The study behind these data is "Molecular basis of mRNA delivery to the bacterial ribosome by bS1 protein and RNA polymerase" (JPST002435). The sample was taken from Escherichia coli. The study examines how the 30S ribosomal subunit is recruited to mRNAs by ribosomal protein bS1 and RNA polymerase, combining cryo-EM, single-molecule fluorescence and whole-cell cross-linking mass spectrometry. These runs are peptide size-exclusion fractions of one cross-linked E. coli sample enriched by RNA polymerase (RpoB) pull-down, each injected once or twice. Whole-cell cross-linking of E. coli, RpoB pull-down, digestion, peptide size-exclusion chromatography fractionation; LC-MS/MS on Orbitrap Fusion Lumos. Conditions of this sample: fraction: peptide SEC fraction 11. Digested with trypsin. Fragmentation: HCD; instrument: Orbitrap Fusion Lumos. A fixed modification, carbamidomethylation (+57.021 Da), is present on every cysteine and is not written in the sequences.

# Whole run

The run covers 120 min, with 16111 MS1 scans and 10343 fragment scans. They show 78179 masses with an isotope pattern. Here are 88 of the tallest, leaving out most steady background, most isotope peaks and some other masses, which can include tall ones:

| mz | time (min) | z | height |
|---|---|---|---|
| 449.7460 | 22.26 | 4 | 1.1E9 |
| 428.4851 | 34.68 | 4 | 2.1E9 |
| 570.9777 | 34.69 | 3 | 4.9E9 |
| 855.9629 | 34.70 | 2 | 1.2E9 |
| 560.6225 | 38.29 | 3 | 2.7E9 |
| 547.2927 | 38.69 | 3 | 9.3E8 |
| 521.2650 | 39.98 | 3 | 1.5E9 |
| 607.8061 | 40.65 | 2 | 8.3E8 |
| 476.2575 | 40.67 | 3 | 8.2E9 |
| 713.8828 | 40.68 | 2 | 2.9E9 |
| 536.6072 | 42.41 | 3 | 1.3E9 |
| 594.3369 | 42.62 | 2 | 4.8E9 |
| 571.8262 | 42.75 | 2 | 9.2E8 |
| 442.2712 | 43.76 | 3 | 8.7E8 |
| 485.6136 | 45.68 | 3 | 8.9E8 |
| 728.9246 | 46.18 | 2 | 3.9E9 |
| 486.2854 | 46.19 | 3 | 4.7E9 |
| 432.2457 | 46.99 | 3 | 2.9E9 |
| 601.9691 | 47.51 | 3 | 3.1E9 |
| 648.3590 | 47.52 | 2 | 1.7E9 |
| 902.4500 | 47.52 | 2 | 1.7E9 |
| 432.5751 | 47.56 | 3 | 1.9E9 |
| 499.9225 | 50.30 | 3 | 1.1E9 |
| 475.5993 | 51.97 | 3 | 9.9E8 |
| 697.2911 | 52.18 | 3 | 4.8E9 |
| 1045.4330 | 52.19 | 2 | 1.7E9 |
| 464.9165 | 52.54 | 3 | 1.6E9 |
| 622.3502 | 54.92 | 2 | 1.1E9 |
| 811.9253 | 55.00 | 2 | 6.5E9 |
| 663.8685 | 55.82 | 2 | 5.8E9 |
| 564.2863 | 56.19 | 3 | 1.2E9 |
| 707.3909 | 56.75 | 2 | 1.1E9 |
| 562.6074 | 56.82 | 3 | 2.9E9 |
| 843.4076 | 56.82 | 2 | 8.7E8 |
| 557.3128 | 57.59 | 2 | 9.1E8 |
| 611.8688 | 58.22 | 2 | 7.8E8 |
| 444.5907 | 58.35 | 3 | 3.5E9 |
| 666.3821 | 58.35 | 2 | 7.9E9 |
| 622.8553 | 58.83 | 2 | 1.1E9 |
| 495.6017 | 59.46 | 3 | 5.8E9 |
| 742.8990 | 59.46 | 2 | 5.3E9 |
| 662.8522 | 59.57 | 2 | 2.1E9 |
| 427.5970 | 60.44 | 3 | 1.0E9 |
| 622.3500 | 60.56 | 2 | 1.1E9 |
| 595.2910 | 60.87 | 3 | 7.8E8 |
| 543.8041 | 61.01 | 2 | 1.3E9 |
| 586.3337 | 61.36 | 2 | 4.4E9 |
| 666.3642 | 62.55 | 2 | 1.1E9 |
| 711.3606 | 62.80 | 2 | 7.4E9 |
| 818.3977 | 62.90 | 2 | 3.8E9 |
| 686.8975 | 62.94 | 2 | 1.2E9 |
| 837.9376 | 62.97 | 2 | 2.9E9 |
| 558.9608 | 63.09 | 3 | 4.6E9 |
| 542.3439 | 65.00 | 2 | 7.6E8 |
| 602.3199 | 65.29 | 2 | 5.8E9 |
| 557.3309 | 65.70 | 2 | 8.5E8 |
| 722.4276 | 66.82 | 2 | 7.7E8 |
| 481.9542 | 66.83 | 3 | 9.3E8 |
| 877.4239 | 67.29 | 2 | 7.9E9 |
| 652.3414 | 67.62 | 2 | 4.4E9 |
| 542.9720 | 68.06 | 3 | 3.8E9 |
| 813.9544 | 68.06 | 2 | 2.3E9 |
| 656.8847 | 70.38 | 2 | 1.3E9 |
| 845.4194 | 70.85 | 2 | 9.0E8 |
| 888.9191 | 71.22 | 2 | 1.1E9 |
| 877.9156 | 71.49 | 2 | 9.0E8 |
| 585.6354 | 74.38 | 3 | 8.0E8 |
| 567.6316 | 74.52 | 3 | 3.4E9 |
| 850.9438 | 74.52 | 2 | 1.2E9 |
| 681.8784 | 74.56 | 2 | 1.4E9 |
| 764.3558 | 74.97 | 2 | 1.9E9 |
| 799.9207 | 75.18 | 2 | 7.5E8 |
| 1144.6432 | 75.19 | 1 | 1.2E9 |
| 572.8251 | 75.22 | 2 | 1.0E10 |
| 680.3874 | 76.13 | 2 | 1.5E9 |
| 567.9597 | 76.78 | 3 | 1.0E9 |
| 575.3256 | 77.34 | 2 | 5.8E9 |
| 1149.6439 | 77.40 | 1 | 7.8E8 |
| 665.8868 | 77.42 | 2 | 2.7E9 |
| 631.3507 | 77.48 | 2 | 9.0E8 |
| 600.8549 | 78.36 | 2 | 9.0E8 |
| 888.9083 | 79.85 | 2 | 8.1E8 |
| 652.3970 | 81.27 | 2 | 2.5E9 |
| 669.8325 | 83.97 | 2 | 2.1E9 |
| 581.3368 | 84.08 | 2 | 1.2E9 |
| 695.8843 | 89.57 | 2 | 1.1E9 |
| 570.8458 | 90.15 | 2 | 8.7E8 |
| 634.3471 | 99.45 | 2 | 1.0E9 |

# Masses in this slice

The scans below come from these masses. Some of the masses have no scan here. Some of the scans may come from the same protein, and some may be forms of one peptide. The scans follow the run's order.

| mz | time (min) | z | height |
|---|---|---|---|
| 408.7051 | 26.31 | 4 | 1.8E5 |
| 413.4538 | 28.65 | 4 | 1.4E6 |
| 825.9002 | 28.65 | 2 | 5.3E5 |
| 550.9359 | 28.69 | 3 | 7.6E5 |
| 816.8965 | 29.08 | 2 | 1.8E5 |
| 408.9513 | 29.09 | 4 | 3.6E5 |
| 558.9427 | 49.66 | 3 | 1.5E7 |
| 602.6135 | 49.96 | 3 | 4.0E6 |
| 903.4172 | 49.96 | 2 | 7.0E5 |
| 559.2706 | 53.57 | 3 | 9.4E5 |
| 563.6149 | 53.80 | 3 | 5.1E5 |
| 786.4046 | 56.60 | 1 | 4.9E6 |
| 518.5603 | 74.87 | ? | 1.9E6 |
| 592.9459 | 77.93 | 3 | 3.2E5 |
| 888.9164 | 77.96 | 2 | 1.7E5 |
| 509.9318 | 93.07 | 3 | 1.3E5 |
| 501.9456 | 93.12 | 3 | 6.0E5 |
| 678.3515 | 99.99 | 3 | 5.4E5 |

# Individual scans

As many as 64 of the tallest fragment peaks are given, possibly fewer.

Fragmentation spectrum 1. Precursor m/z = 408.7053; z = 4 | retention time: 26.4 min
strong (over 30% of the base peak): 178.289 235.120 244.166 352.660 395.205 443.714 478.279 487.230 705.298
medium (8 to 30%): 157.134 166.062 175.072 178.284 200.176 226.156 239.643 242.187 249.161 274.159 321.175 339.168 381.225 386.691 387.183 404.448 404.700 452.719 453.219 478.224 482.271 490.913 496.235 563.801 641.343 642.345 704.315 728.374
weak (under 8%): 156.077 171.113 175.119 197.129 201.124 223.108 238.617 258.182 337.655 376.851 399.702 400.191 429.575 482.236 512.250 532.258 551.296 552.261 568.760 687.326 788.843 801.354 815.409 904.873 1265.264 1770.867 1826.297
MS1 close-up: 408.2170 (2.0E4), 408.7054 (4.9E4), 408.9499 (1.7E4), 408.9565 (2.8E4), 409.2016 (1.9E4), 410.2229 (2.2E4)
Fragment matches: 244.17 y2 +PK; 381.23 y3 +H; 478.28 y4 +P; 239.64 y4(2+); 641.34 y5 +Y; 321.18 y5(2+); 728.37 y6 +S; 815.41 y7 +S; 339.17 b3 +QE[Dehydrated]V; 238.62 b4(2+) +H; 704.32 b7 +GNG; 352.66 b7(2+); 452.72 b9(2+) +LS; 496.24 b10(2+) +S; 226.16 y2-H2O; 443.71 b9-H2O(2+); 487.23 b10-H2O(2+); 568.76 b11-H2O(2+); 404.45 parent-NH3(4+); 171.11 int. GL; 175.07 int. SS; 201.12 int. LS; 235.12 int. PH; 404.70 parent-NH3(4+) iso1
Hits:
- QE[Dehydrated]VHGNGLSSYPHPK (likely, 70%)
- QEVHGNGLS[Dehydrated]SYPHPK (long shot, 10%)
- anything else (long shot, 20%)
Localization is not certain.

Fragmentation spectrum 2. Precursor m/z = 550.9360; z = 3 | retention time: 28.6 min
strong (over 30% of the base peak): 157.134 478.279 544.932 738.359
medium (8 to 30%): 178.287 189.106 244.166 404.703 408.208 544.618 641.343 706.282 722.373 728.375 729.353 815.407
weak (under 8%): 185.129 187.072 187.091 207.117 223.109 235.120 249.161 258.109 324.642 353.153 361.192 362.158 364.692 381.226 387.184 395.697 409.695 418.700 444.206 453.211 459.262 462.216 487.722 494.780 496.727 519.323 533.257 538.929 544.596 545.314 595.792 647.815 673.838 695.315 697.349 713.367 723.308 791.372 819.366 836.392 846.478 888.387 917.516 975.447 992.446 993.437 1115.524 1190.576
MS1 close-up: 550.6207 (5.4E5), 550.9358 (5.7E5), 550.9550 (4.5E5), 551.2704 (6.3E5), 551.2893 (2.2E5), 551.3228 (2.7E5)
Fragment matches: 244.17 y2 +PK; 381.23 y3 +H; 478.28 y4 +P; 641.34 y5 +Y; 728.38 y6 +S; 364.69 y6(2+); 815.41 y7 +S; 408.21 y7(2+); 647.82 y12(2+); 697.35 y13(2+) +V; 258.11 b2 +QE; 723.31 b7; 362.16 b7(2+); 836.39 b8 +L; 418.70 b8(2+); 462.22 b9(2+) +S; 324.64 b6-H2O(2+); 706.28 b7-NH3; 353.15 b7-H2O(2+); 819.37 b8-NH3; 409.70 b8-H2O(2+); 453.21 b9-H2O(2+); 992.45 b10-H2O; 993.44 b10-NH3; 496.73 b10-H2O(2+); 695.32 b13-H2O(2+); 544.93 parent-H2O(3+); 235.12 int. PH
Hits:
- QEVHGN[Deamidated]GLSSYPHPK (very likely, 85%)
- anything else (long shot, 15%)

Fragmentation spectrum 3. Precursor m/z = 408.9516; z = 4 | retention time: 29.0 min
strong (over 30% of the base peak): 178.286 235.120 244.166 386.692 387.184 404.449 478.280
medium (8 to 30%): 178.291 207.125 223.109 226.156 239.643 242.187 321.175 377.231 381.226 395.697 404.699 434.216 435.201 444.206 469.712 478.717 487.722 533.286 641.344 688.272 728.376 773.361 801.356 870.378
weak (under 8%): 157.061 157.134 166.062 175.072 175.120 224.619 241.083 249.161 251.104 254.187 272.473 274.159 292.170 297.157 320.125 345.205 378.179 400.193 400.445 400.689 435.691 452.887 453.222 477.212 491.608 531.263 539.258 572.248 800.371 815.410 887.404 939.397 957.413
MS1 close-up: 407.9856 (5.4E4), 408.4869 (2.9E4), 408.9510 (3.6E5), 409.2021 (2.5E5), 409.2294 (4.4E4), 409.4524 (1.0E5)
Relative to scan 2, the neutral mass is about 18.01 Da lighter. Recurring here: that scan's y2, y3, y4, y5, y6 and y7.
Fragment matches: 244.17 y2 +PK; 381.23 y3 +H; 478.28 y4 +P; 239.64 y4(2+); 641.34 y5 +Y; 321.18 y5(2+); 728.38 y6 +S; 815.41 y7 +S; 272.47 y7(3+); 241.08 b2 +[Gln->pyro-Glu]-QE; 477.21 b4 +VH; 226.16 y2-H2O; 688.27 b7-NH3; 800.37 b8-H2O; 801.36 b8-NH3; 400.69 b8-H2O(2+); 887.40 b9-H2O; 444.21 b9-H2O(2+); 487.72 b10-H2O(2+); 404.45 parent-H2O(4+); 404.70 parent-NH3(4+); 157.06 int. SS-H2O; 175.07 int. SS; 207.13 int. PH-CO; 223.11 int. SY-CO; 235.12 int. PH; 251.10 int. SY
Hits:
- [Gln->pyro-Glu]-QEVHGNGLSSYPHPK (near certain, 99%)

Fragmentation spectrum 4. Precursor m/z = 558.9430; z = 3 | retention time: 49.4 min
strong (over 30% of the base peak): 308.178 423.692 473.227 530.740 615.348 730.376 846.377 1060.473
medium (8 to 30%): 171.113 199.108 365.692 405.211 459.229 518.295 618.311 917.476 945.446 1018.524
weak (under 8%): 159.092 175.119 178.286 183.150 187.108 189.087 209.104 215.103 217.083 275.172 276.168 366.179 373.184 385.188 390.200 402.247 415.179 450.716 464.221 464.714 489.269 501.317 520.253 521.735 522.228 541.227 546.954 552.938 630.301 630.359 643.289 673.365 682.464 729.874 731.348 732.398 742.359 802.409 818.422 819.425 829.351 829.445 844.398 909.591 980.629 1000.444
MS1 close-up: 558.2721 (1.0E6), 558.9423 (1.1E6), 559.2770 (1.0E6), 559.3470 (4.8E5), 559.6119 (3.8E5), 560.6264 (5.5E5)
Fragment matches: 175.12 y1 +R; 276.17 y2 +T; 405.21 y3 +E; 518.30 y4 +I; 615.35 y5 +P; 308.18 y5(2+); 730.38 y6 +D; 365.69 y6(2+); 829.45 y7 +V; 729.87 y12(2+); 217.08 b2 +SE; 373.18 b3 +R; 520.25 b4 +F; 731.35 b6 +PN; 366.18 b6(2+); 846.38 b7 +D; 423.69 b7(2+); 945.45 b8 +V; 473.23 b8(2+); 1060.47 b9 +D; 530.74 b9(2+); 829.35 b7-NH3; 415.18 b7-NH3(2+); 464.22 b8-H2O(2+); 464.71 b8-NH3(2+); 521.74 b9-H2O(2+); 522.23 b9-NH3(2+); 189.09 a2; 552.94 parent-H2O(3+); 187.11 int. DV-CO; 215.10 int. DV; 541.23 int. PNDVD
Hits:
- SERFPNDVDPIETR (near certain, 99%)

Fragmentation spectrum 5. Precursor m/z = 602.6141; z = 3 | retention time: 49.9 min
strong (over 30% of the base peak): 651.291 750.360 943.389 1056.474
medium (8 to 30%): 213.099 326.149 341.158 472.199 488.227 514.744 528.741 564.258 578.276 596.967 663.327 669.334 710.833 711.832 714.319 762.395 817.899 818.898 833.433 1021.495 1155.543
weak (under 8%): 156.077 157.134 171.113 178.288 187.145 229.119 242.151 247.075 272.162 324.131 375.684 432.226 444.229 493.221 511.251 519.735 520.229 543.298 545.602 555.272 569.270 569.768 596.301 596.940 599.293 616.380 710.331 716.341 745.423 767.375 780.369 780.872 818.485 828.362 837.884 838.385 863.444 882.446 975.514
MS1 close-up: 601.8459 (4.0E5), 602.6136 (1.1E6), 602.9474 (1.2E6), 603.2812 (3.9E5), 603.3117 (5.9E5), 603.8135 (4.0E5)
Fragment matches: 156.08 y1 +H; 213.10 y2 +G; 341.16 y3 +Q; 488.23 y4 +F; 651.29 y5 +Y; 326.15 y5(2+); 750.36 y6 +V; 375.68 y6(2+); 863.44 y7 +L; 432.23 y7(2+); 599.29 b5; 714.32 b6 +D; 828.36 b8 +GG; 943.39 b9 +D; 472.20 b9(2+); 1056.47 b10 +L; 528.74 b10(2+); 1155.54 b11 +V; 578.28 b11(2+); 324.13 y3-NH3; 519.74 b10-H2O(2+); 520.23 b10-NH3(2+); 569.27 b11-H2O(2+); 596.94 parent-NH3(3+); 229.12 int. DL; 569.77 b11-H2O(2+) iso1
Hits:
- ARNEQDGGDLVYFQGH (near certain, 99%)

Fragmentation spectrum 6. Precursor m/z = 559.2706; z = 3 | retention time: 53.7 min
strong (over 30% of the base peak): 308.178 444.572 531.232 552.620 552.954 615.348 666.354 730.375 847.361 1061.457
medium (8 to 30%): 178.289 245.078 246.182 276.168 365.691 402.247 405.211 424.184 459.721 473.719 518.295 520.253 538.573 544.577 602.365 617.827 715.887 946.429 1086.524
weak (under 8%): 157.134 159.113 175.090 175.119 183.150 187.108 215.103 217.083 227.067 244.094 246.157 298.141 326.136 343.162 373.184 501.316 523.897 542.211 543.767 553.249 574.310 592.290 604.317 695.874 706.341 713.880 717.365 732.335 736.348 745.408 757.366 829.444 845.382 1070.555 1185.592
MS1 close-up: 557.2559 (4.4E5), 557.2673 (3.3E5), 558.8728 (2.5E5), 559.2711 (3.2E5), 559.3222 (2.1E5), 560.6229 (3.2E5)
Against scan 4, the neutral mass is about 0.98 Da heavier. The peaks in common include scan 4's y2, y3, y4, y5, y5(2+), y6, y6(2+) and y7. Moved by the same mass, divided by the ion's charge: scan 4's b6 to 732.34, b7 to 847.36, b7(2+) to 424.18, b8 to 946.43, b8(2+) to 473.72.
Fragment matches: 175.12 y1 +R; 276.17 y2 +T; 405.21 y3 +E; 518.30 y4 +I; 615.35 y5 +P; 308.18 y5(2+); 730.38 y6 +D; 365.69 y6(2+); 829.44 y7 +V; 217.08 b2 +SE; 373.18 b3 +R; 520.25 b4 +F; 732.34 b6 +PN[Deamidated]; 847.36 b7 +D; 424.18 b7(2+); 946.43 b8 +V; 473.72 b8(2+); 1061.46 b9 +D; 531.23 b9(2+); 187.11 int. DV-CO; 215.10 int. DV; 542.21 int. PN[Deamidated]DVD
Hits:
- SERFPN[Deamidated]DVDPIETR (very likely, 95%)

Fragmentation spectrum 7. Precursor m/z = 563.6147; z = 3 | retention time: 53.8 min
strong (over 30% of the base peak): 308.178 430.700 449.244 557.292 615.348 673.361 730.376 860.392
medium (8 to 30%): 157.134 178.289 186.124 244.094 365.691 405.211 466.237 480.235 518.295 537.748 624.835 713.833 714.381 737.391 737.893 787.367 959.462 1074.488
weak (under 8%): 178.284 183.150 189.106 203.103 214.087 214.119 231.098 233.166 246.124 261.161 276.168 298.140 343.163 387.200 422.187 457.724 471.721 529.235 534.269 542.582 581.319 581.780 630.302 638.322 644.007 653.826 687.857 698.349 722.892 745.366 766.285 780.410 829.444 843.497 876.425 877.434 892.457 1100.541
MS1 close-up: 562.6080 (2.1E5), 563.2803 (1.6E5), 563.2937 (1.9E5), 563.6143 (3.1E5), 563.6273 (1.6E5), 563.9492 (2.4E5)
Compared with scan 4, the neutral mass is about 14.02 Da heavier. The peaks in common include scan 4's y2, y3, y4, y5, y5(2+), y6, y6(2+) and y7. Shifted by that mass: that scan's b2 to 231.10, b3 to 387.20, b4 to 534.27, b6 to 745.37, b7 to 860.39.
Fragment matches: 276.17 y2 +TR; 405.21 y3 +E; 518.30 y4 +I; 615.35 y5 +P; 308.18 y5(2+); 730.38 y6 +D; 365.69 y6(2+); 829.44 y7 +V; 231.10 b2 +SE[Methyl]; 387.20 b3 +R; 534.27 b4 +F; 745.37 b6 +PN; 860.39 b7 +D; 430.70 b7(2+); 959.46 b8 +V; 480.24 b8(2+); 1074.49 b9 +D; 537.75 b9(2+); 422.19 b7-NH3(2+); 471.72 b8-NH3(2+); 529.24 b9-NH3(2+); 203.10 a2
Hits:
- SE[Methyl]RFPNDVDPIETR (likely, 80%)
- SER[Methyl]FPNDVDPIETR (long shot, 5%)
Localization is not certain.

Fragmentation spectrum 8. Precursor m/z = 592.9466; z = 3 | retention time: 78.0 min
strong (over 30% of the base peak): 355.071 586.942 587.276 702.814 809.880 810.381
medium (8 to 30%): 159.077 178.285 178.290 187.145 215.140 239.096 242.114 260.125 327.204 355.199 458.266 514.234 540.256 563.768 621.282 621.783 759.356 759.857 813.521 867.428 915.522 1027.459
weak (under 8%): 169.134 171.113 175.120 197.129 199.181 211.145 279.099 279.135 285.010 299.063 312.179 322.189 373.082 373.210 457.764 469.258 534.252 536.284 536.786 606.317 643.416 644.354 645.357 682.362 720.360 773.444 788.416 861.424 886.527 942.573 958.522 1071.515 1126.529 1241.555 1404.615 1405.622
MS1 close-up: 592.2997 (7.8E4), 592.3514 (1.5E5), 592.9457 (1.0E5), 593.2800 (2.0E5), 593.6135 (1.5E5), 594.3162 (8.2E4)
Fragment matches: 175.12 y1 +R; 322.19 y2 +F; 469.26 y3 +F; 606.32 y4 +H; 720.36 y5 +N; 867.43 y6 +F; 1027.46 y7 +C; 514.23 y7(2+); 1126.53 y8 +V; 563.77 y8(2+); 1241.56 y9 +D; 621.28 y9(2+); 1404.62 y10 +Y; 702.81 y10(2+); 759.36 y11(2+) +I; 809.88 y12(2+) +T; 540.26 y12(3+); 159.08 b2 +SA; 260.13 b3 +T; 373.21 b4 +I; 242.11 b3-H2O; 355.20 b4-H2O; 586.94 parent-H2O(3+); 187.15 int. TI-CO; 197.13 int. TI-H2O; 215.14 int. TI; 279.10 int. YD; 587.28 parent-H2O(3+) iso1; 621.78 y9(2+) iso1; 759.86 y11(2+) iso1; 810.38 y12(2+) iso1; 1405.62 y10 iso1
Hits:
- SATIYDVCFNHFFR (near certain, 99%)

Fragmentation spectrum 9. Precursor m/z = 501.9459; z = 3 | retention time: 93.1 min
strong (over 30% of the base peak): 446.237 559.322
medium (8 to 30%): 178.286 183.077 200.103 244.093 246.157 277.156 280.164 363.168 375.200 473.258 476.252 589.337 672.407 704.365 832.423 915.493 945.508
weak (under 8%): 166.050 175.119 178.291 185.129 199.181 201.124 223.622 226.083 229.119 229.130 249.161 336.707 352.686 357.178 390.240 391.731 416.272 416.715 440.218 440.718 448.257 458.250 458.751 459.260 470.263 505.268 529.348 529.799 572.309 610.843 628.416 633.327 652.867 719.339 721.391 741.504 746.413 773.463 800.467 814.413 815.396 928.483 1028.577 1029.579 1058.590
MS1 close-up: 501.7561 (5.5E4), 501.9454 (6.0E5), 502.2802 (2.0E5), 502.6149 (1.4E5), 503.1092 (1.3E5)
Fragment matches: 175.12 y1 +R; 246.16 y2 +A; 375.20 y3 +E; 446.24 y4 +A; 223.62 y4(2+); 559.32 y5 +L; 280.16 y5(2+); 672.41 y6 +L; 336.71 y6(2+); 800.47 y7 +Q; 915.49 y8 +D; 458.25 y8(2+); 1028.58 y9 +I; 652.87 y11(2+) +YL; 200.10 b2 +AQ; 363.17 b3 +Y; 476.25 b4 +L; 589.34 b5 +I; 704.37 b6 +D; 832.42 b7 +Q; 945.51 b8 +L; 1058.59 b9 +L; 229.13 y2-NH3; 391.73 y7-H2O(2+); 183.08 b2-NH3; 572.31 b5-NH3; 814.41 b7-H2O; 815.40 b7-NH3; 928.48 b8-NH3; 448.26 a4; 185.13 int. LA; 201.12 int. ID-CO; 229.12 int. ID; 244.09 int. DQ; 249.16 int. YL-CO; 277.16 int. YL; 357.18 int. IDQ; 390.24 int. YLI; 470.26 int. LIDQ; 505.27 int. YLID; 458.75 y8(2+) iso1; 1029.58 y9 iso1
Hits:
- AQYLIDQLLAEAR (near certain, 99%)

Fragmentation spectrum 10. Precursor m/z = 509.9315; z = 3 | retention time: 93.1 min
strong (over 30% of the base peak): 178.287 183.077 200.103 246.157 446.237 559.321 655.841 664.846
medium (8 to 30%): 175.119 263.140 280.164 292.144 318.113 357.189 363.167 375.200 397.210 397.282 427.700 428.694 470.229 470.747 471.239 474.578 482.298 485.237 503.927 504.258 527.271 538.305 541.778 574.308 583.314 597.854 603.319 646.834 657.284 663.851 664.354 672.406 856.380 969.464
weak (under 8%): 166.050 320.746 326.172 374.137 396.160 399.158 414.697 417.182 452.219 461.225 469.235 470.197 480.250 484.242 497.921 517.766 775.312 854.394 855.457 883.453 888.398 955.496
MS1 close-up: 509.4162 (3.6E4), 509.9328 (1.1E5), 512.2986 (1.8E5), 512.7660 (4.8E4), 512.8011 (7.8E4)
Compared with scan 9, the neutral mass is about 23.96 Da heavier. The peaks in common include scan 9's b3, y1, y2, y3, y4, y5, y5(2+) and y6. Shifted by that mass, divided by the ion's charge: scan 9's b7 to 856.38, b8 to 969.46, y8(2+) to 470.23, y11(2+) to 664.85.
Fragment matches: 175.12 y1 +R; 246.16 y2 +A; 375.20 y3 +E; 446.24 y4 +A; 559.32 y5 +L; 280.16 y5(2+); 672.41 y6 +L; 470.23 y8(2+) +D[Cation:Al]Q; 583.31 y10(2+) +LI; 664.85 y11(2+) +Y; 200.10 b2 +AQ; 363.17 b3 +Y; 856.38 b7; 969.46 b8 +L; 357.19 y3-H2O; 461.23 y8-H2O(2+); 517.77 y9-H2O(2+); 574.31 y10-H2O(2+); 655.84 y11-H2O(2+); 183.08 b2-NH3; 503.93 parent-H2O(3+); 504.26 parent-NH3(3+)
Hits:
- AQYLIDQLLAEAR and an aluminium ion in place of three protons (+23.958 Da), position not fixed by the fragments (very likely, 90%)

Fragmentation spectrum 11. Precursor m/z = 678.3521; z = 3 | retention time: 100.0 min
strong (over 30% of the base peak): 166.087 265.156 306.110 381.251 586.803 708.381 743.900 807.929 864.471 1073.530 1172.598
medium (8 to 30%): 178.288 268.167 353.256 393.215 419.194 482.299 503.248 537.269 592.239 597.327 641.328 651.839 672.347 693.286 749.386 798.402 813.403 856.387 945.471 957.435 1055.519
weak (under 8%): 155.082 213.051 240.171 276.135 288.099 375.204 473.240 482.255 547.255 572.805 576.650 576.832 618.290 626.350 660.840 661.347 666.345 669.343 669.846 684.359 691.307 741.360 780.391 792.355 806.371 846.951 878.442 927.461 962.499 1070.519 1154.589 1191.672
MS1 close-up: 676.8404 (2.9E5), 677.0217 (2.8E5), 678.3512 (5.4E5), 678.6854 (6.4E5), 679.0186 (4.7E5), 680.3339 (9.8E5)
Fragment matches: 651.84 y11(2+); 708.38 y12(2+) +I; 743.90 y13(2+) +A; 807.93 y14(2+) +Q; 864.47 y15(2+) +L; 576.65 y15(3+); 306.11 b2 +DW[Trp->Kynurenin]; 419.19 b3 +L; 547.26 b4 +Q; 618.29 b5 +A; 288.10 b2-H2O; 672.35 parent-H2O(3+)
Hits:
- DW[Trp->Kynurenin]LQAIESVIREEGVER (toss-up, 40%)
- anything else (toss-up, 60%)

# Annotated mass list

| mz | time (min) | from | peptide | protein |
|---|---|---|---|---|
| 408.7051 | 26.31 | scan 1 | QE[Dehydrated]VHGNGLSSYPHPK (uncertain) | aceE, if the peptide is right |
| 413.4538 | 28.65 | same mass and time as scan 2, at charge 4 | QEVHGN[Deamidated]GLSSYPHPK | aceE |
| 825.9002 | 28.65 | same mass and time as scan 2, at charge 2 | QEVHGN[Deamidated]GLSSYPHPK | aceE |
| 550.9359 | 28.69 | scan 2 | QEVHGN[Deamidated]GLSSYPHPK | aceE |
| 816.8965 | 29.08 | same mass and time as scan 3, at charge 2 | [Gln->pyro-Glu]-QEVHGNGLSSYPHPK | aceE |
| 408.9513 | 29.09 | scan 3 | [Gln->pyro-Glu]-QEVHGNGLSSYPHPK | aceE |
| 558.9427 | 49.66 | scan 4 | SERFPNDVDPIETR | aceE |
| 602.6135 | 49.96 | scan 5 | ARNEQDGGDLVYFQGH | aceE |
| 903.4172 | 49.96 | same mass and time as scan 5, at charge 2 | ARNEQDGGDLVYFQGH | aceE |
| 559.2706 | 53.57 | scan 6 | SERFPN[Deamidated]DVDPIETR | aceE |
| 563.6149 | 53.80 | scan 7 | SE[Methyl]RFPNDVDPIETR (site uncertain) | aceE |
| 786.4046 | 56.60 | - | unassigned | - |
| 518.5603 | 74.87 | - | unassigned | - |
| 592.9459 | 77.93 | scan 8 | SATIYDVCFNHFFR | aceE |
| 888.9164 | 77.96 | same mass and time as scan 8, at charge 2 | SATIYDVCFNHFFR | aceE |
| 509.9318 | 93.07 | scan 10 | AQYLIDQLLAEAR with an aluminium ion in place of three protons (+23.958 Da) (unlocalised) | aceE |
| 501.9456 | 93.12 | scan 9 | AQYLIDQLLAEAR | aceE |
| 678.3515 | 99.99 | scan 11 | DW[Trp->Kynurenin]LQAIESVIREEGVER (only a guess) | aceE, if the peptide is right |

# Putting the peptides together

- Scans 2, 3, 4, 5, 6, 7, 8, 9 and 10: 5 peptides of Pyruvate dehydrogenase E1 component (aceE, P0AFG9). These scans cover residues 2-15, 33-45, 114-143 and 168-182 of its 887 residues. Scans 1 and 11 may belong here too.